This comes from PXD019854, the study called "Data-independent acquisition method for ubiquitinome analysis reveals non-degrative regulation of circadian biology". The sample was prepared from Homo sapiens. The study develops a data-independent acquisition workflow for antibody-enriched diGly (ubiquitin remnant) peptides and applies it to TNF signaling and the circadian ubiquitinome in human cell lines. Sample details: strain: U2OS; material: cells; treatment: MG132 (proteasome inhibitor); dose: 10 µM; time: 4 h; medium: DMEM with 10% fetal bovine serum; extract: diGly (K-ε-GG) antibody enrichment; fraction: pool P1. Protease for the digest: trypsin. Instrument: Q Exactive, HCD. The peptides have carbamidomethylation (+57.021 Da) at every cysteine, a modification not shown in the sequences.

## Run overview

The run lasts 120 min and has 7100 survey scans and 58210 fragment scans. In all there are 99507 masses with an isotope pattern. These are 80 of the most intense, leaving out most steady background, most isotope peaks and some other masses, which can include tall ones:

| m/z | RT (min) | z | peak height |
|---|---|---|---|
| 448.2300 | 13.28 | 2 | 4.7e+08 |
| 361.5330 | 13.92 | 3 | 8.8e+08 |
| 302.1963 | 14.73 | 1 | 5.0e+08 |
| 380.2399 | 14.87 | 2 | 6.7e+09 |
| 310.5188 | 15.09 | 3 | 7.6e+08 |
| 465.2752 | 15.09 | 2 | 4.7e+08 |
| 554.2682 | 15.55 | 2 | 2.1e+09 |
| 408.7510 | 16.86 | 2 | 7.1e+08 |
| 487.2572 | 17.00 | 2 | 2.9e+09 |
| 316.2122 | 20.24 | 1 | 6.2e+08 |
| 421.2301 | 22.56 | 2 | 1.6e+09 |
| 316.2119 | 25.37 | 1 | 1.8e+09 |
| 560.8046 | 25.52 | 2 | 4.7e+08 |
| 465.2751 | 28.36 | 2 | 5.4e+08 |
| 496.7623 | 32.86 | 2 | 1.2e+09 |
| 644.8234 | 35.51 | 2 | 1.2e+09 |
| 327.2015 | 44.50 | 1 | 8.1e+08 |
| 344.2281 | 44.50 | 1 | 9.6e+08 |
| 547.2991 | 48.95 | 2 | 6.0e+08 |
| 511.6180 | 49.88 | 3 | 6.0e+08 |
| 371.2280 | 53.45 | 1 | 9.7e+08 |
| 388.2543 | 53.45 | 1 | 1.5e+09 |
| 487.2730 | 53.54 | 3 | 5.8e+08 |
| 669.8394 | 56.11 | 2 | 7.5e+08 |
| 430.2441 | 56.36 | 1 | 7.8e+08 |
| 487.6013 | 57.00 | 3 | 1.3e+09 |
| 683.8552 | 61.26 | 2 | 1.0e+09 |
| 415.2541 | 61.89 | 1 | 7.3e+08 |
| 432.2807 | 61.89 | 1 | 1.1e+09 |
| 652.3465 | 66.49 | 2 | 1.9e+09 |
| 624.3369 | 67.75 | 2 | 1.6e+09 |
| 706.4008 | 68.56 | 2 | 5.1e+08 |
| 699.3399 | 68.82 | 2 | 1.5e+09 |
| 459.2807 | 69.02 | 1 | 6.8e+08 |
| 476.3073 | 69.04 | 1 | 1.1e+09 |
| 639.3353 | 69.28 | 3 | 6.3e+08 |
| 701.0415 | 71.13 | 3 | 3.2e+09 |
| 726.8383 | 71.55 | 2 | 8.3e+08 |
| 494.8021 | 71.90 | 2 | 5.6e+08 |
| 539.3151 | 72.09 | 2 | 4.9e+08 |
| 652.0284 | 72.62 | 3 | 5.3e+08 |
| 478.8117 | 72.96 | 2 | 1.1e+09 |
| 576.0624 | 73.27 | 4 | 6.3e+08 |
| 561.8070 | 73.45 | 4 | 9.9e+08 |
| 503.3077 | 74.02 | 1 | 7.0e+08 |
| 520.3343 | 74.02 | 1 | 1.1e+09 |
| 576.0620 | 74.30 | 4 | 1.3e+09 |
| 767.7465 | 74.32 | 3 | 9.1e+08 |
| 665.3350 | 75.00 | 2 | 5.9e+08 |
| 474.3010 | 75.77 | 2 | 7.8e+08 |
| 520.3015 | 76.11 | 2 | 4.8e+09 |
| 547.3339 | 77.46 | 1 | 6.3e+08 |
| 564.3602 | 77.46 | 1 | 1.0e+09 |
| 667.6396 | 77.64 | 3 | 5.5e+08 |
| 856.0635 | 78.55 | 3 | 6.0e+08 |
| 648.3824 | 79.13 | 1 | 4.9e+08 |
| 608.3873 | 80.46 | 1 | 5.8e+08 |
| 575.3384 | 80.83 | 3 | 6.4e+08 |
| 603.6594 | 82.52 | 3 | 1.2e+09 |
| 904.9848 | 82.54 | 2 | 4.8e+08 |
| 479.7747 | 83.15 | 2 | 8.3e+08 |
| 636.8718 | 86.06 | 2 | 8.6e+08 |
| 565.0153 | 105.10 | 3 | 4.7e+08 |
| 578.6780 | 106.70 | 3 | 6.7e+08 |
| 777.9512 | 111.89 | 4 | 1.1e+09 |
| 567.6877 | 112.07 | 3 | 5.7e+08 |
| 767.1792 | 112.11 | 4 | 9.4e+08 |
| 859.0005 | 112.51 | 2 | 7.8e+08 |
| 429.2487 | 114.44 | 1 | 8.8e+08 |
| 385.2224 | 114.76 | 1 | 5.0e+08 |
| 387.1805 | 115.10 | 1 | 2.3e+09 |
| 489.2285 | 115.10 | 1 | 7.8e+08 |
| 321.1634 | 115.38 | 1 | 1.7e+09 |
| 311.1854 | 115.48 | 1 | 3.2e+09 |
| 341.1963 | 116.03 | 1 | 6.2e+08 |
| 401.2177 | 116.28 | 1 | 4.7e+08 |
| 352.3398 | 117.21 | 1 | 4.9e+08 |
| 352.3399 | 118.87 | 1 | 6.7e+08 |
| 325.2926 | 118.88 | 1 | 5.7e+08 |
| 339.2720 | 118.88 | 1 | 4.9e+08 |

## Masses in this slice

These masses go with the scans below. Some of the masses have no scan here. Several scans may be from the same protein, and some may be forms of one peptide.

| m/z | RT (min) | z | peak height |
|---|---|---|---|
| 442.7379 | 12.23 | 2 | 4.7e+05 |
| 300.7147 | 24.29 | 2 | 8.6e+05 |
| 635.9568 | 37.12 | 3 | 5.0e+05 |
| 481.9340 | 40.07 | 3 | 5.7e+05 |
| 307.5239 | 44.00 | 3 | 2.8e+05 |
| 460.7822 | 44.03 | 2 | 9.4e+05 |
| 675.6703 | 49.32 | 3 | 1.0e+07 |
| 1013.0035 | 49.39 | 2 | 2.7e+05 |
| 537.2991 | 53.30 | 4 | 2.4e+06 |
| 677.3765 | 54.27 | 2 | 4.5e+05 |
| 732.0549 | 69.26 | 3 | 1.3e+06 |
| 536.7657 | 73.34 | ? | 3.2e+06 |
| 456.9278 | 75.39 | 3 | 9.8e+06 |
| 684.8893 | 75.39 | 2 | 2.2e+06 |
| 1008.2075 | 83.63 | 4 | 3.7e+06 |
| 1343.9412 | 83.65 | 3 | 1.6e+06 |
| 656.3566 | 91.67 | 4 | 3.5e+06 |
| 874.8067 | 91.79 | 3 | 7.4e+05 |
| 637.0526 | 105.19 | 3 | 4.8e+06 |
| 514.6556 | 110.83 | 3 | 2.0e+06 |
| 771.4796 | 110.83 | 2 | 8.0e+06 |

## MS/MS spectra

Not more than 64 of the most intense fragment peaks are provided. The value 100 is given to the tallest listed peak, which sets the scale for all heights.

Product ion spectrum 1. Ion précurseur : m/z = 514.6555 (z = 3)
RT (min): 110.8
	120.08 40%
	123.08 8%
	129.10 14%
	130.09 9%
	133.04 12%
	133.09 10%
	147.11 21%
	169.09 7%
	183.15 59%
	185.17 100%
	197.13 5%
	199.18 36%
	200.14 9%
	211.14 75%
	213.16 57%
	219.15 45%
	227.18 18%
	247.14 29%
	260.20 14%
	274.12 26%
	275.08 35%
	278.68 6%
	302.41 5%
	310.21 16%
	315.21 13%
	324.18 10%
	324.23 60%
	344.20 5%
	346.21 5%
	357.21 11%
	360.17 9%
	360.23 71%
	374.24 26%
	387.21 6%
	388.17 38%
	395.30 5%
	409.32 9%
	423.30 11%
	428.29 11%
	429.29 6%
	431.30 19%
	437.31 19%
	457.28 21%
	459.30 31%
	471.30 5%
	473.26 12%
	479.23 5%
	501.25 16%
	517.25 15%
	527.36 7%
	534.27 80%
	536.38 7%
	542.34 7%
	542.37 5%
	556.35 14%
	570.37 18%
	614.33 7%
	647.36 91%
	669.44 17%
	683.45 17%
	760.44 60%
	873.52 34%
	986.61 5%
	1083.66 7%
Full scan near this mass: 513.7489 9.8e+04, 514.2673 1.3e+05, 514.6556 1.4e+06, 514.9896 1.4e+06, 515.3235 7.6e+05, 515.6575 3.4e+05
Best match: LVFVPLLLLCNIK
Estimated probability: 0.99
From: Equilibrative nucleoside transporter 1 (SLC29A1, Q99808)
Assigned peaks:
ion	m/z
imm(F)	120.08
y1-H2O	129.10
y1-NH3	130.09
imm(C(cam))	133.04
y1	147.11
internal PL-CO	183.15
a2	185.17
internal VP	197.13
internal LL-CO	199.18
internal PL	211.14
b2	213.16
internal VF-CO	219.15
internal LL	227.18
internal VF	247.14
y2	260.20
internal LC	274.12
internal CN	275.08
internal VPL	310.21
y5++	324.18
internal PLL	324.23
internal FVP	344.20
internal VFV	346.21
y3-NH3	357.21
b3	360.23
y3	374.24
internal LLC	387.21
internal LCN	388.17
internal VPLL	423.30
a4	431.30
internal PLLL	437.31
internal FVPL	457.28
b4	459.30
internal LLCN	501.25
y4-NH3	517.25
y4	534.27
y9++	542.34
b5	556.35
y5	647.36
b6	669.44
y6	760.44
y7	873.52
y8	986.61
y9	1083.66

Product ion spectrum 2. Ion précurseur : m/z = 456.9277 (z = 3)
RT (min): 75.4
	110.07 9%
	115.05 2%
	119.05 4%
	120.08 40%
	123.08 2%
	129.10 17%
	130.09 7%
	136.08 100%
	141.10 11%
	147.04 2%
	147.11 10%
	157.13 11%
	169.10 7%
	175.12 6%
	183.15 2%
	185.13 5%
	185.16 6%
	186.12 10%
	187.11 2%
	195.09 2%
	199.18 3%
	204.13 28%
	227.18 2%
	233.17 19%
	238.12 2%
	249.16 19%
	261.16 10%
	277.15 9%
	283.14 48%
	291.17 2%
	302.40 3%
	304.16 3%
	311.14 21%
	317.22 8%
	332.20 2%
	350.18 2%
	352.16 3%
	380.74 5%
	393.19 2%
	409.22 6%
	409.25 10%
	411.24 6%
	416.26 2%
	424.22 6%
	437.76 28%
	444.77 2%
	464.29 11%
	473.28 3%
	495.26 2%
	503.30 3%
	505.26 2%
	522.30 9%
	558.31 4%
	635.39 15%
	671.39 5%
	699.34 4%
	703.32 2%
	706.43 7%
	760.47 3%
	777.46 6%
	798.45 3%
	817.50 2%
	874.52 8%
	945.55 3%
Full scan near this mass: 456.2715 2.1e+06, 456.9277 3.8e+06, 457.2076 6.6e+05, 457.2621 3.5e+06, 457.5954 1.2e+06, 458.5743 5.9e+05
Best match: YFIAPAK[GG]FLGK
Estimated probability: 0.99
From: Laminin subunit gamma-1 (LAMC1, P11047)
Assigned peaks:
ion	m/z
imm(F)	120.08
y1-H2O	129.10
y1-NH3	130.09
imm(Y)	136.08
internal AP-CO	141.10
y1	147.11
internal IA-CO	157.13
internal AP	169.10
internal IA	185.13
y2-H2O	186.12
y2-NH3	187.11
y2	204.13
internal FI-CO	233.17
internal FI	261.16
a2	283.14
b2	311.14
y3	317.22
internal FIA	332.20
internal PAK[GG]	411.24
b3	424.22
y7++	437.76
y4	464.29
y8++	473.28
b4	495.26
internal K[GG]FL	503.30
internal PAK[GG]F	558.31
internal PAK[GG]FL	671.39
y5	706.43
y6	777.46
y7	874.52
y8	945.55

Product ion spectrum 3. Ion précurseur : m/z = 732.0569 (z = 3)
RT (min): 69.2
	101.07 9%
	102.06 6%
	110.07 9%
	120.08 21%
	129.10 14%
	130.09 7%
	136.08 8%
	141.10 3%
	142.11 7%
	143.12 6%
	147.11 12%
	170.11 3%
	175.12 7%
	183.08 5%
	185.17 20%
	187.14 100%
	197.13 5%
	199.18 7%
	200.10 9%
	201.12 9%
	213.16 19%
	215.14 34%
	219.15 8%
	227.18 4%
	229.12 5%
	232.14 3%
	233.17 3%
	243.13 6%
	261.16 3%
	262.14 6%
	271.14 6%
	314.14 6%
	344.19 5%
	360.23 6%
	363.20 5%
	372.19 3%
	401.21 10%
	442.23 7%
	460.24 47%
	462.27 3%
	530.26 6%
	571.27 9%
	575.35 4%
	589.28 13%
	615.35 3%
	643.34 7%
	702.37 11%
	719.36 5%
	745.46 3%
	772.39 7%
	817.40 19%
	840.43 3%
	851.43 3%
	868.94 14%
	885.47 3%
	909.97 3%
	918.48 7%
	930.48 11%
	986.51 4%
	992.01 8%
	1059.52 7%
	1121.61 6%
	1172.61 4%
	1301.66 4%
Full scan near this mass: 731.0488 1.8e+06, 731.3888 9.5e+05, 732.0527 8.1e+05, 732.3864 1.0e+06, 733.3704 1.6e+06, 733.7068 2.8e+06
Best match: no reliable match

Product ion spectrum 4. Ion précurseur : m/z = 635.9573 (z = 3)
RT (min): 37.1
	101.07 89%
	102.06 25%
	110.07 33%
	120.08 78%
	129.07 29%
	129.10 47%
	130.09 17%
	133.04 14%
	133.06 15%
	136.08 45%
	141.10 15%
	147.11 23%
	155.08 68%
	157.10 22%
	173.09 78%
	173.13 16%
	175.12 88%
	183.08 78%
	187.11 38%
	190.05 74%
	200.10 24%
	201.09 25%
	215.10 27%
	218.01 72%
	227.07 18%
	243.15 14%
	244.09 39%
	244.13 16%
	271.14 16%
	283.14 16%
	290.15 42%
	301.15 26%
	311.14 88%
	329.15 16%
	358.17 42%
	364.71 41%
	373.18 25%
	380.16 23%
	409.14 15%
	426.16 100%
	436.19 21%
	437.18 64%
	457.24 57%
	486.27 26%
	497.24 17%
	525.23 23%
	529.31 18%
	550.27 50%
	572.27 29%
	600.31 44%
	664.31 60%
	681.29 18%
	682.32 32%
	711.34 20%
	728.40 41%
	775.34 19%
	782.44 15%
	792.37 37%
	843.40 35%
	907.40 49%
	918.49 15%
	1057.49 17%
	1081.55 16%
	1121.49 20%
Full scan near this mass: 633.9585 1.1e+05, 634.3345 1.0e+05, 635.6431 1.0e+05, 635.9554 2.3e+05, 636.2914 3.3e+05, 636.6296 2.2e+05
Best match: EAQDVK[GG]DVDQNLM[Oxidation]DR
Estimated probability: 0.99
From: Laminin subunit gamma-1 (LAMC1, P11047)
Assigned peaks:
ion	m/z
imm(Q)	101.07
a1	102.06
a2	173.09
y1	175.12
b2-H2O	183.08
b2	201.09
y2	290.15
a3	301.15
b3-H2O	311.14
b3	329.15
y3-CH4SO	373.18
b4-H2O	426.16
y3	437.18
internal DVK[GG]	457.24
y4-CH4SO	486.27
b5-H2O	525.23
y4	550.27
internal DVK[GG]D	572.27
y5-CH4SO	600.31
y5	664.31
y10++	682.32
y6-NH3	775.34
y6	792.37
y7-CH4SO	843.40
y7	907.40
y9-CH4SO	1057.49
y9	1121.49

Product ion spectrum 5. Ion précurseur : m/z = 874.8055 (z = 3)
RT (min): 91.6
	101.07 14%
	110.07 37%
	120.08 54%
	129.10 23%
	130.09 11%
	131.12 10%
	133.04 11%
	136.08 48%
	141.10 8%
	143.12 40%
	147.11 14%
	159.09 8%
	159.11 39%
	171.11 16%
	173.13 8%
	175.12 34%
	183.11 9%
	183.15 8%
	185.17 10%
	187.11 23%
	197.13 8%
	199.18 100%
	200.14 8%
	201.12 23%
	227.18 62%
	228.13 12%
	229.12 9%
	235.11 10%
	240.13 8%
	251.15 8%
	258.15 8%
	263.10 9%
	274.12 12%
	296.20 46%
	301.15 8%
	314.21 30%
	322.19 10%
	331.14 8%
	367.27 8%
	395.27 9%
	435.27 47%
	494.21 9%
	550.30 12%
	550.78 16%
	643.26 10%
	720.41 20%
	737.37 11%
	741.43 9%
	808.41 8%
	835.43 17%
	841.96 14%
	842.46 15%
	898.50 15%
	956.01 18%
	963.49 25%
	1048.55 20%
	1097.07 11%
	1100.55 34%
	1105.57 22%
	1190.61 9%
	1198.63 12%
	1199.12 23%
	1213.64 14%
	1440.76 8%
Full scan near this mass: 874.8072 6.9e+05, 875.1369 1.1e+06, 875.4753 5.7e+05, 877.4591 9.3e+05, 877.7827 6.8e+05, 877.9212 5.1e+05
Best match: ILSVNGQDLK[GG]NLLHQDAVDLFR
Estimated probability: 0.99
From: Synaptojanin-2-binding protein (SYNJ2BP, P57105)
Assigned peaks:
ion	m/z
imm(Q)	101.07
imm(H)	110.07
imm(F)	120.08
internal AV-CO	143.12
internal SV-CO	159.11
internal AV	171.11
internal LS-CO	173.13
y1	175.12
internal LS-H2O	183.11
internal SV	187.11
a2	199.18
internal NL-CO	200.14
internal LS	201.12
b2	227.18
internal NL	228.13
internal DL	229.12
internal LH	251.15
b3-H2O	296.20
internal SVN	301.15
b3	314.21
y2	322.19
b4-H2O	395.27
y3	435.27
y4	550.30
y9++	550.78
y6	720.41
y7	835.43
y13++	841.96
y13++ 13C	842.46
y14++	898.50
y15++	956.01
y8	963.49
y17++	1048.55
y18-NH3++	1097.07
y9	1100.55
y18++	1105.57
y20++	1198.63
y20++ 13C	1199.12
y10	1213.64
y12	1440.76

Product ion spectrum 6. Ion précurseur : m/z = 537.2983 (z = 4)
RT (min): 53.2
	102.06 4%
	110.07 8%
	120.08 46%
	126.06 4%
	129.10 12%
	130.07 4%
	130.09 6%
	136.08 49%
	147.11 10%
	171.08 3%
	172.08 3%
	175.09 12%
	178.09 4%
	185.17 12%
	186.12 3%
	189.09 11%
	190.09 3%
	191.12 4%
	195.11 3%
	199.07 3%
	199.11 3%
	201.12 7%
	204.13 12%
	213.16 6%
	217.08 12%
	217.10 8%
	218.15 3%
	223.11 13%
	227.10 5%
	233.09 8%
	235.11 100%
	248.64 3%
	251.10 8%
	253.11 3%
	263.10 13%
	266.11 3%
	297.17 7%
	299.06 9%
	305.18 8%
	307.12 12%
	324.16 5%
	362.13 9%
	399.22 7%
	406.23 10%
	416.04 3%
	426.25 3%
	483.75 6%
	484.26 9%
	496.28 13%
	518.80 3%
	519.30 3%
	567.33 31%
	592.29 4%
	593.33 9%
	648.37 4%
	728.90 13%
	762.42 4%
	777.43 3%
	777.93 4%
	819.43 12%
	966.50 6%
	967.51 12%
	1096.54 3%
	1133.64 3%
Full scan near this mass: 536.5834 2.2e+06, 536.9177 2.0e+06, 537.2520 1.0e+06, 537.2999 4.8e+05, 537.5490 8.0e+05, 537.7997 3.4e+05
Best match: LVEGPPPPPEPPK[GG]TAVAHAK
Estimated probability: 0.99
From: Large ribosomal subunit protein uL22m (MRPL22, Q9NWU5)
Assigned peaks:
ion	m/z
imm(E)	102.06
imm(H)	110.07
y1-H2O	129.10
y1-NH3	130.09
y1	147.11
a2	185.17
y2-NH3	201.12
b2	213.16
y2	218.15
internal PPE	324.16
b4	399.22
y4	426.25
y18++++	484.26
b5	496.28
y9++	518.80
y9++ 13C	519.30
y10++	567.33
b6	593.33
y13++	728.90
y14++	777.43
y14++ 13C	777.93
y18++	967.51
y10	1133.64

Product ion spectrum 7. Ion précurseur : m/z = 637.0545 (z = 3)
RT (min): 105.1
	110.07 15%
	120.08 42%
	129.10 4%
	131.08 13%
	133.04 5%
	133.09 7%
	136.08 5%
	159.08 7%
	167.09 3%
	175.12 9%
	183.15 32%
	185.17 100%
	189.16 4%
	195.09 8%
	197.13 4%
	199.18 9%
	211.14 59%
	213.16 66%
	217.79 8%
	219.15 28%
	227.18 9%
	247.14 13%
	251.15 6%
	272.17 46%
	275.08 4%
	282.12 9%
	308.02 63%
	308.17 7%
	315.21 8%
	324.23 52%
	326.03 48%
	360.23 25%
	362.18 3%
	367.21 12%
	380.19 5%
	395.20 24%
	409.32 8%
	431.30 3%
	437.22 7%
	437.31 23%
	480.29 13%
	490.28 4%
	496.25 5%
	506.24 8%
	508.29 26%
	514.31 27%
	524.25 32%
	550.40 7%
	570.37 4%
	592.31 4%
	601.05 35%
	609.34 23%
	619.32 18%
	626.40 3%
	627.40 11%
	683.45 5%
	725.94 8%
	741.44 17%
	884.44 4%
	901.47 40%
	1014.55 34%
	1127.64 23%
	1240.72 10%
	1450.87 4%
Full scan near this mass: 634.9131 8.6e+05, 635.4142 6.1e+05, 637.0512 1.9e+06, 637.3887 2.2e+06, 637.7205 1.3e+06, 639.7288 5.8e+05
Against scan 1, the neutral mass is about 367.20 Da heavier. Recurring here: that scan's b2 and b3. Shifted by that mass: that scan's y1 to 514.31 (y3 here), y2 to 627.40 (y4 here), y3 to 741.44 (y5 here), y4 to 901.47 (y6 here), y5 to 1014.55 (y7 here).
Best match: LVFVPLLLLCNIK[GG]PR
Estimated probability: 0.99
From: Equilibrative nucleoside transporter 1 (SLC29A1, Q99808)
Assigned peaks:
ion	m/z
imm(F)	120.08
imm(C(cam))	133.04
y1	175.12
a2	185.17
b2	213.16
y2	272.17
internal PLL	324.23
b3	360.23
internal PLLL	437.31
y3	514.31
internal PLLLL	550.40
y4	627.40
y11++	725.94
y5	741.44
y6-NH3	884.44
y6	901.47
y7	1014.55
y8	1127.64
y9	1240.72
y11	1450.87

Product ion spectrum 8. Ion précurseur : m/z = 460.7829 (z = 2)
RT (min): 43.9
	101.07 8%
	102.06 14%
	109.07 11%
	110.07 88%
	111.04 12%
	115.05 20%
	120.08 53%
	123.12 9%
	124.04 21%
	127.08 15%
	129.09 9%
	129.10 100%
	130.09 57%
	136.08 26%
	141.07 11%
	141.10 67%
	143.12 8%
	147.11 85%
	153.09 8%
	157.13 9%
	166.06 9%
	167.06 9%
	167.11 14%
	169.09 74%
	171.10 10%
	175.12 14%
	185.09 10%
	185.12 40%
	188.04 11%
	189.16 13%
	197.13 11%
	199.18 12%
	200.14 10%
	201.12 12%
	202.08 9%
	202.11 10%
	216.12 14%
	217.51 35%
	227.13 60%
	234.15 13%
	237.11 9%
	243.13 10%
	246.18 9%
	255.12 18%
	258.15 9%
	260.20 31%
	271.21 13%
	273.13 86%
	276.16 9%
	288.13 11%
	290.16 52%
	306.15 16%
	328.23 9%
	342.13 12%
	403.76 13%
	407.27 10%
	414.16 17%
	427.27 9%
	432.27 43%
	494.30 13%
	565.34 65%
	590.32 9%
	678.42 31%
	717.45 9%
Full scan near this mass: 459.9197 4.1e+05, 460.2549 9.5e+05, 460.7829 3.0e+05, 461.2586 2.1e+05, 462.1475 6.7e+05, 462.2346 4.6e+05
Best match: K[GG]LASFLK
Estimated probability: 0.99
From: Borealin (CDCA8, Q53HL2)
Assigned peaks:
ion	m/z
imm(F)	120.08
y1-H2O	129.10
y1-NH3	130.09
y1	147.11
y2	260.20
internal ASF-H2O	288.13
internal ASF	306.15
a2	328.23
y3	407.27
b3	427.27
y4	494.30
y5	565.34
y6	678.42

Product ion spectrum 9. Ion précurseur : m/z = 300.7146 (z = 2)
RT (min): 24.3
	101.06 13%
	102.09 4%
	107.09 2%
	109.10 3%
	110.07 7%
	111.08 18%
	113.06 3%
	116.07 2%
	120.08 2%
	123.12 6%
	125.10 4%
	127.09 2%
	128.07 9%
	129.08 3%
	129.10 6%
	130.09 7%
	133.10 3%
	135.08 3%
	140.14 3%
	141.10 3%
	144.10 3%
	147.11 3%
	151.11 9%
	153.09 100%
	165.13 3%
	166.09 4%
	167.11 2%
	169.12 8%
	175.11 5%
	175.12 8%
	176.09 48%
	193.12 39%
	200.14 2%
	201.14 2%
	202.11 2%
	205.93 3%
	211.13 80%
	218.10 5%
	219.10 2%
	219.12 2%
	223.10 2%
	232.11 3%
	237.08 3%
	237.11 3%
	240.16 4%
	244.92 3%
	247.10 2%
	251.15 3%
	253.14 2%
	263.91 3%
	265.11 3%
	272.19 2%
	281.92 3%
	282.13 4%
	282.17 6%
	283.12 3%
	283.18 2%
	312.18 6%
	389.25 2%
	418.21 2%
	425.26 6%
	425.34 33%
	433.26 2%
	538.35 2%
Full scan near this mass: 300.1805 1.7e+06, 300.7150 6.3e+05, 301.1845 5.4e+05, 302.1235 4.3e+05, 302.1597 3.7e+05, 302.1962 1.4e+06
Best match: unassigned

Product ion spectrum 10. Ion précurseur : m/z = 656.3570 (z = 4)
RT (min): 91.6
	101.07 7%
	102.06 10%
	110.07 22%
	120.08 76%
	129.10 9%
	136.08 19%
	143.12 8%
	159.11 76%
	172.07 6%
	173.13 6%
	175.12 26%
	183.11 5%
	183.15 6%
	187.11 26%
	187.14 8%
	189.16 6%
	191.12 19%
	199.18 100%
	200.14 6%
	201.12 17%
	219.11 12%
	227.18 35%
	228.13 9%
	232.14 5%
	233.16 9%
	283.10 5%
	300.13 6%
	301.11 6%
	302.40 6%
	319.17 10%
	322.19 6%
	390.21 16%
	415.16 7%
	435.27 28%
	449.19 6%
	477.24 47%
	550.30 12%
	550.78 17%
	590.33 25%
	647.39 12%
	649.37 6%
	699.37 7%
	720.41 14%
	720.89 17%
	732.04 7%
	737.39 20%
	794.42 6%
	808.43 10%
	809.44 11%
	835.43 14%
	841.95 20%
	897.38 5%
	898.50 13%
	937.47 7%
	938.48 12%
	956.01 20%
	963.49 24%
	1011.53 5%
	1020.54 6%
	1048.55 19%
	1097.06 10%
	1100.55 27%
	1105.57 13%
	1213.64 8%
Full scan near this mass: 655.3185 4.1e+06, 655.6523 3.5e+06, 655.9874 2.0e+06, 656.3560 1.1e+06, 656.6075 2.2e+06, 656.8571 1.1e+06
Same neutral mass as scan 5, in a different charge state and at about the same time. Recurring here: scan 5's y9, y9++, y10, y13++, y14++, y15++, y17++ and y18++.
Best match: ILSVNGQDLK[GG]NLLHQDAVDLFR
Estimated probability: 0.99
From: Synaptojanin-2-binding protein (SYNJ2BP, P57105)
Assigned peaks:
ion	m/z
imm(Q)	101.07
imm(H)	110.07
imm(F)	120.08
internal SV-CO	159.11
internal NG	172.07
internal LS-CO	173.13
y1	175.12
internal LS-H2O	183.11
internal SV	187.11
a2	199.18
internal NL-CO	200.14
internal LS	201.12
b2	227.18
internal NL	228.13
internal NGQ	300.13
internal GQD	301.11
y2	322.19
internal NGQD	415.16
y3	435.27
y4	550.30
y9++	550.78
y5	649.37
y17+++	699.37
y6	720.41
y12++	720.89
y7	835.43
y13++	841.95
y14++	898.50
y15++	956.01
y8	963.49
y16-NH3++	1011.53
y17++	1048.55
y18-NH3++	1097.06
y9	1100.55
y18++	1105.57
y10	1213.64
Further peaks fit a co-eluting peptide: FAGGDYTTTIEAFISASGR, 3+, precursor 655.32. Ions: b2 219.11, y2 232.14, y3 319.17, y4 390.21, y5 477.24, y6 590.33, y7 737.39, y8 808.43, y9 937.47

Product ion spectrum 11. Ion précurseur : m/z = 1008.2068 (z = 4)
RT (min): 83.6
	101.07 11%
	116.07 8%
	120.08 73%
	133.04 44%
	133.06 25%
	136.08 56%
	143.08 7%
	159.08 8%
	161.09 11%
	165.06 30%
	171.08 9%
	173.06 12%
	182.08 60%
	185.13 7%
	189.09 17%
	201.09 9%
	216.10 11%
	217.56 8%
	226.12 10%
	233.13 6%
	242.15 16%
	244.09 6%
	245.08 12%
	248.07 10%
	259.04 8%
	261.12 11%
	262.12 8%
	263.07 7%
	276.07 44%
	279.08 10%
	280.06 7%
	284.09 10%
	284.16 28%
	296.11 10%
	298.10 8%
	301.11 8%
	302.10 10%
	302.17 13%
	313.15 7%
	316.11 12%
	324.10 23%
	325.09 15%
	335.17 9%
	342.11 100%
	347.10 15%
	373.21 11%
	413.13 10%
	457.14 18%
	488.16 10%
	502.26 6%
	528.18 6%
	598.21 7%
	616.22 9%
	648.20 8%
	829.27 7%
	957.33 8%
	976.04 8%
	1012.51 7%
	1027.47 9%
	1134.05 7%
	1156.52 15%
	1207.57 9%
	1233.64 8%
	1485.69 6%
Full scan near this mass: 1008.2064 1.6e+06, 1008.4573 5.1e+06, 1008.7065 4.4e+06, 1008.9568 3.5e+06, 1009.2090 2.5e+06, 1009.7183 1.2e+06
Best match: STLAESSDHVEK[GG]SPQSLLQDM[Oxidation]LATGGFLQGDEADCY
Estimated probability: 0.90
From: Integrator complex assembly factor BRAT1 (BRAT1, Q6PJG6)
Assigned peaks:
ion	m/z
imm(Q)	101.07
imm(F)	120.08
imm(C(cam))	133.04
imm(Y)	136.08
internal TG	159.08
a2	161.09
b2-H2O	171.08
internal GD	173.06
y1	182.08
internal LA	185.13
b2	189.09
internal AE	201.09
internal QS	216.10
internal PQ	226.12
internal LQ	242.15
internal QD	244.09
internal DE	245.08
internal DC-CO	248.07
internal GGF	262.12
internal DM[Oxidation]	263.07
internal DC	276.07
internal GDE-H2O	284.09
b3-H2O	284.16
internal DEA-H2O	298.10
internal QGD	301.11
internal GDE	302.10
b3	302.17
internal SPQ	313.15
internal DEA	316.11
y2-H2O	324.10
y2	342.11
internal ADC	347.10
b4	373.21
y3	457.14
y4	528.18
y7	829.27
y8	957.33
b18++	1012.51
b10	1027.47
b20++	1134.05
b11	1156.52
b21++	1207.57
b13	1485.69

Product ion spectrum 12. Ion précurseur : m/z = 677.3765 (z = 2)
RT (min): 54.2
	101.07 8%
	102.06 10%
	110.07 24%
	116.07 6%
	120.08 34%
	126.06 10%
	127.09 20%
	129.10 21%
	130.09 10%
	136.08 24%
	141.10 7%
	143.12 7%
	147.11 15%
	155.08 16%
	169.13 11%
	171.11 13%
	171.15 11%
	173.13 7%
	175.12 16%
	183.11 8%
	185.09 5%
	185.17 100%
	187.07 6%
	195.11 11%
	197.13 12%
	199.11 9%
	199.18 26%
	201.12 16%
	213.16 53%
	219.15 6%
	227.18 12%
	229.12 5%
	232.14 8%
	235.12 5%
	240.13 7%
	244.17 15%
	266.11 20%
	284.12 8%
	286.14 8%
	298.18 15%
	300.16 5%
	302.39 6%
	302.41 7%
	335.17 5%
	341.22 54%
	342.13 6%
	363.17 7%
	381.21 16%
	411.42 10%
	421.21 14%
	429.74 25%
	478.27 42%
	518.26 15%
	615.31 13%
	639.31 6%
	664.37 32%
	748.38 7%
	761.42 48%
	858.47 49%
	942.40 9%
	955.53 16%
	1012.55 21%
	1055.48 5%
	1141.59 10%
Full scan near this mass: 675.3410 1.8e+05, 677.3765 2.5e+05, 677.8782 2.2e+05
Against scan 6, this peptide measures about 792.43 Da lighter. Shared peaks include scan 6's b2 and y1. Moved by the same mass, divided by the ion's charge: that scan's y10 to 341.22 (y3 here), y14++ to 381.21 (y7++ here).
Best match: LVEGPPPPPEPPK
Estimated probability: 0.99
From: Large ribosomal subunit protein uL22m (MRPL22, Q9NWU5)
Assigned peaks:
ion	m/z
imm(E)	102.06
internal GP-CO	127.09
y1-H2O	129.10
y1-NH3	130.09
y1	147.11
internal GP	155.08
a2	185.17
internal EG	187.07
internal PP	195.11
internal VE-CO	201.12
b2	213.16
internal VE	229.12
y2	244.17
internal EGP-H2O	266.11
internal EGP	284.12
internal VEG	286.14
y3	341.22
y7++	381.21
internal PPPE	421.21
y8++	429.74
y9++	478.27
internal PPPPE	518.26
internal PPPPPE	615.31
y6	664.37
y7	761.42
y8	858.47
y9	955.53
y10	1012.55
y11	1141.59

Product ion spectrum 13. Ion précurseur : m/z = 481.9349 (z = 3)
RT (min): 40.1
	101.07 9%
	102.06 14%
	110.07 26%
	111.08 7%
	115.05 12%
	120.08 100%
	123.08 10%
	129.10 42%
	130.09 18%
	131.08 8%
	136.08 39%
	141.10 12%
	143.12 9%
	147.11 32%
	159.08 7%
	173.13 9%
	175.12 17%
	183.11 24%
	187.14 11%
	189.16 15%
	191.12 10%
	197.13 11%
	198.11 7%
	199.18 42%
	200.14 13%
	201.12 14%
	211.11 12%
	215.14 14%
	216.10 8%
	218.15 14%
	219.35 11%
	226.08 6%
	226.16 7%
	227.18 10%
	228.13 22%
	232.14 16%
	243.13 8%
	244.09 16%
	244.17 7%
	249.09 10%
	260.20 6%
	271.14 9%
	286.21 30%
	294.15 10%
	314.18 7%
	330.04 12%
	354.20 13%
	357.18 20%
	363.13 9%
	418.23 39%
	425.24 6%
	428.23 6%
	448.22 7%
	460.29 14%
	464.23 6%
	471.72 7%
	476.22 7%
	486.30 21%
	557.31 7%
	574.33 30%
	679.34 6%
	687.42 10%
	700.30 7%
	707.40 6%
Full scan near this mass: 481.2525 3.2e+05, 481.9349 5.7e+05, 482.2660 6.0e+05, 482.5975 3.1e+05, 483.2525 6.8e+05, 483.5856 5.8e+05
Best match: LNEIEGTLNK[GG]AK
Estimated probability: 0.90
From: Laminin subunit gamma-1 (LAMC1, P11047)
Assigned peaks:
ion	m/z
imm(E)	102.06
y1-H2O	129.10
y1-NH3	130.09
y1	147.11
a2	200.14
y2-NH3	201.12
b2-NH3	211.11
y2	218.15
b2	228.13
b3	357.18
internal NK[GG]A	428.23
y3	460.29
y4-NH3	557.31
y4	574.33
y5	687.42

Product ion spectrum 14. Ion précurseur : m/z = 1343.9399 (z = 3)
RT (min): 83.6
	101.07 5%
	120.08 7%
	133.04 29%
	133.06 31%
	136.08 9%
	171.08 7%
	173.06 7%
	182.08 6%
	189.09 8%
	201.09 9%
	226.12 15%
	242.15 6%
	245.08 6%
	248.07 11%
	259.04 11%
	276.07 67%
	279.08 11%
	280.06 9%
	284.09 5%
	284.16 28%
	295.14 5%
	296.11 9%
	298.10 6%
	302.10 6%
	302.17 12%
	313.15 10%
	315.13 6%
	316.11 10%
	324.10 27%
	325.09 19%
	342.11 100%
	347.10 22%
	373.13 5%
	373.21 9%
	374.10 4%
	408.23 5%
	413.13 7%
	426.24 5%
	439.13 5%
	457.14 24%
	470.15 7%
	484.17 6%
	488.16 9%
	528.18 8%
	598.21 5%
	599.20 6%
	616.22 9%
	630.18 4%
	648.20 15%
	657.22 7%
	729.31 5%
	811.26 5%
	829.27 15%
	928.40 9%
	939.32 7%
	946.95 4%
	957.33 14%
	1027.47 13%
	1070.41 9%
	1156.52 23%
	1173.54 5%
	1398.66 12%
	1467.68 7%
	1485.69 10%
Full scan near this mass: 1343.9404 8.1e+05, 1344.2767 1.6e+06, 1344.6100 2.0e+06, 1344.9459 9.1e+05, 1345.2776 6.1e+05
The same neutral mass as scan 11, in a different charge state and at about the same time. The peaks in common include that scan's b11, b13, y1, y2, y3, y4, y7 and y8.
Best match: STLAESSDHVEK[GG]SPQSLLQDM[Oxidation]LATGGFLQGDEADCY
Estimated probability: 0.90
From: Integrator complex assembly factor BRAT1 (BRAT1, Q6PJG6)
Assigned peaks:
ion	m/z
imm(Q)	101.07
imm(F)	120.08
imm(C(cam))	133.04
imm(Y)	136.08
b2-H2O	171.08
internal GD	173.06
y1	182.08
b2	189.09
internal AE	201.09
internal PQ	226.12
internal LQ	242.15
internal DE	245.08
internal DC-CO	248.07
internal DC	276.07
internal GDE-H2O	284.09
b3-H2O	284.16
internal SPQ-H2O	295.14
internal DEA-H2O	298.10
internal GDE	302.10
b3	302.17
internal SPQ	313.15
internal DEA	316.11
y2-H2O	324.10
y2	342.11
internal ADC	347.10
internal GDEA	373.13
b4	373.21
internal PQSL	426.24
y3-H2O	439.13
y3	457.14
y4	528.18
y5	657.22
y7-H2O	811.26
y7	829.27
b9	928.40
y8-H2O	939.32
b17-H2O++	946.95
y8	957.33
b10	1027.47
y9	1070.41
b11	1156.52
b12	1398.66
b13-H2O	1467.68
b13	1485.69

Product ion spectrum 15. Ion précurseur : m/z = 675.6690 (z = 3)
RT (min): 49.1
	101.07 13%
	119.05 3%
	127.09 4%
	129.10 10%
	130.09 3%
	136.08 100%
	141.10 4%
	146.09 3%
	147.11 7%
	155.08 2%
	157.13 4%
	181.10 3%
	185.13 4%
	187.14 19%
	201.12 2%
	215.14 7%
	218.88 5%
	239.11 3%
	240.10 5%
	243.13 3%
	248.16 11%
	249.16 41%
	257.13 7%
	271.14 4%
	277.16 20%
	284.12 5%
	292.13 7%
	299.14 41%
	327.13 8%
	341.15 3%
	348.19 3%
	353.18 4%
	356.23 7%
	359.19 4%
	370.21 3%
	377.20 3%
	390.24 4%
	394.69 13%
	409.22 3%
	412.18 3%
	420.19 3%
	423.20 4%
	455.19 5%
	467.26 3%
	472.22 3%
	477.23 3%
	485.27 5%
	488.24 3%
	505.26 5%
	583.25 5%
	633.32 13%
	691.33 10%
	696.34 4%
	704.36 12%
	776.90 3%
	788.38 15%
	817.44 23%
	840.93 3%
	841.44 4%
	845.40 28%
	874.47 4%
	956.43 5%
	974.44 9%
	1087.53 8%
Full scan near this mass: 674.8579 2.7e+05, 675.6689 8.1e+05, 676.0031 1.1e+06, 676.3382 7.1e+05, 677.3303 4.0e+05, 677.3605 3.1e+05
Best match: YYQQLK[GG]LEGPGEQETK
Estimated probability: 0.99
From: Equilibrative nucleoside transporter 1 (SLC29A1, Q99808)
Assigned peaks:
ion	m/z
imm(Q)	101.07
internal GP-CO	127.09
y1-H2O	129.10
y1-NH3	130.09
imm(Y)	136.08
y1	147.11
internal GP	155.08
internal LE-CO	215.14
internal LE	243.13
y2	248.16
internal QQ	257.13
internal EGP	284.12
internal YQ	292.13
a2	299.14
b2	327.13
internal EGPG	341.15
internal LK[GG]	356.23
y3-H2O	359.19
internal QQL	370.21
y3	377.20
y7++	394.69
internal PGEQ	412.18
internal YQQ	420.19
y8++	423.20
b3	455.19
internal K[GG]LE-H2O	467.26
internal K[GG]LE	485.27
y4-NH3	488.24
y4	505.26
b4	583.25
y6	691.33
b5	696.34
y13-H2O++	776.90
y7	788.38
y14-H2O++	840.93
y14-H2O++ 13C	841.44
y8	845.40
y9-H2O	956.43
y9	974.44
y10	1087.53

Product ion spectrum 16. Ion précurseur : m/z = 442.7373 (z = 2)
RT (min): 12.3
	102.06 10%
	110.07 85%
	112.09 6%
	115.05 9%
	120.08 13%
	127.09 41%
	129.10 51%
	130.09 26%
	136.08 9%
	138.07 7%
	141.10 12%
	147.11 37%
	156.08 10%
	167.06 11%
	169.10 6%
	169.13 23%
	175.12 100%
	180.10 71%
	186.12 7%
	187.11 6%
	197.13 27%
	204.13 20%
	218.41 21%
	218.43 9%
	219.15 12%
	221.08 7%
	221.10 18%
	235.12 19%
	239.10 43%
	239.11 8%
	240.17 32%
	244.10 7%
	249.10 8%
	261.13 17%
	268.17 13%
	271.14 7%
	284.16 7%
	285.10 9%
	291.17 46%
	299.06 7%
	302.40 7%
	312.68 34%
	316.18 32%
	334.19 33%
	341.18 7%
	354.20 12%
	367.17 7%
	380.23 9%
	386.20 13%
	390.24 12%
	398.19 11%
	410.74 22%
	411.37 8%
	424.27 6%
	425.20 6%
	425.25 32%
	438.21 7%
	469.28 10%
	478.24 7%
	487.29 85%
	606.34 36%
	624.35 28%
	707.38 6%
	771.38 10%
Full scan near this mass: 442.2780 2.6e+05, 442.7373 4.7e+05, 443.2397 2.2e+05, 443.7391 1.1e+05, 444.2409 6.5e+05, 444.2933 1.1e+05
Best match: IM[Oxidation]HPVSGK
Estimated probability: 0.99
From: ADP-ribose pyrophosphatase, mitochondrial (NUDT9, Q9BW91)
Assigned peaks:
ion	m/z
imm(H)	110.07
y1-H2O	129.10
y1-NH3	130.09
y1	147.11
y2-H2O	186.12
y2-NH3	187.11
b2-CH4SO	197.13
y2	204.13
b2	261.13
internal PVS	284.16
y3	291.17
y6++	312.68
b3-CH4SO	334.19
internal PVSG	341.18
y7-CH4SO++	354.20
y7++	386.20
y4	390.24
b3	398.19
p-CH4SO++	410.74
y5-H2O	469.28
y5	487.29
y6-H2O	606.34
y6	624.35
y7-CH4SO	707.38
y7	771.38

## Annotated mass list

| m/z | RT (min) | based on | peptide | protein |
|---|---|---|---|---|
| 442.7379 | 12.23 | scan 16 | IM[Oxidation]HPVSGK | NUDT9 |
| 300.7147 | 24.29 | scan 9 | unknown | - |
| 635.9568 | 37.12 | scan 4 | EAQDVK[GG]DVDQNLM[Oxidation]DR | LAMC1 |
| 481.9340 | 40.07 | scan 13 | LNEIEGTLNK[GG]AK | LAMC1 |
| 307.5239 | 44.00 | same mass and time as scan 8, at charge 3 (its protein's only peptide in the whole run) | K[GG]LASFLK | CDCA8 (rests on one peptide) |
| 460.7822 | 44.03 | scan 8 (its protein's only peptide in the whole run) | K[GG]LASFLK | CDCA8 (rests on one peptide) |
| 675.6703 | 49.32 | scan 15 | YYQQLK[GG]LEGPGEQETK | SLC29A1 |
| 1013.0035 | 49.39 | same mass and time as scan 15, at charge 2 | YYQQLK[GG]LEGPGEQETK | SLC29A1 |
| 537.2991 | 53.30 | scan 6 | LVEGPPPPPEPPK[GG]TAVAHAK | MRPL22 |
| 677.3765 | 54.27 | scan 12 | LVEGPPPPPEPPK | MRPL22 |
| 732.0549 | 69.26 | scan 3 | unknown | - |
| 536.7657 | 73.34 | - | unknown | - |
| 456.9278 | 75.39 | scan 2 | YFIAPAK[GG]FLGK | LAMC1 |
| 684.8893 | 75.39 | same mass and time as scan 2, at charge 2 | YFIAPAK[GG]FLGK | LAMC1 |
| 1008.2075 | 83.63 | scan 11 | STLAESSDHVEK[GG]SPQSLLQDM[Oxidation]LATGGFLQGDEADCY | BRAT1 |
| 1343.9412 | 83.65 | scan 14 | STLAESSDHVEK[GG]SPQSLLQDM[Oxidation]LATGGFLQGDEADCY | BRAT1 |
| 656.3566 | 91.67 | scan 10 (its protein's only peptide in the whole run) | ILSVNGQDLK[GG]NLLHQDAVDLFR | SYNJ2BP (rests on one peptide) |
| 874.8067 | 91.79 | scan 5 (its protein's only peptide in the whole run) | ILSVNGQDLK[GG]NLLHQDAVDLFR | SYNJ2BP (rests on one peptide) |
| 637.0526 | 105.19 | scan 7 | LVFVPLLLLCNIK[GG]PR | SLC29A1 |
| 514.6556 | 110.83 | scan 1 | LVFVPLLLLCNIK | SLC29A1 |
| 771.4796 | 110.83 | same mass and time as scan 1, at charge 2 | LVFVPLLLLCNIK | SLC29A1 |

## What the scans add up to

- Scans 1, 7 and 15: 3 peptides of Equilibrative nucleoside transporter 1 (SLC29A1, Q99808). These scans cover residues 234-249 and 369-383 of its 456 residues.
- Scans 2, 4 and 13: 3 peptides of Laminin subunit gamma-1 (LAMC1, P11047). These scans cover residues 558-568, 1088-1102 and 1535-1546 of its 1609 residues.
- Scans 6 and 12: 2 peptides of Large ribosomal subunit protein uL22m (MRPL22, Q9NWU5). These scans cover residues 172-191 of its 206 residues.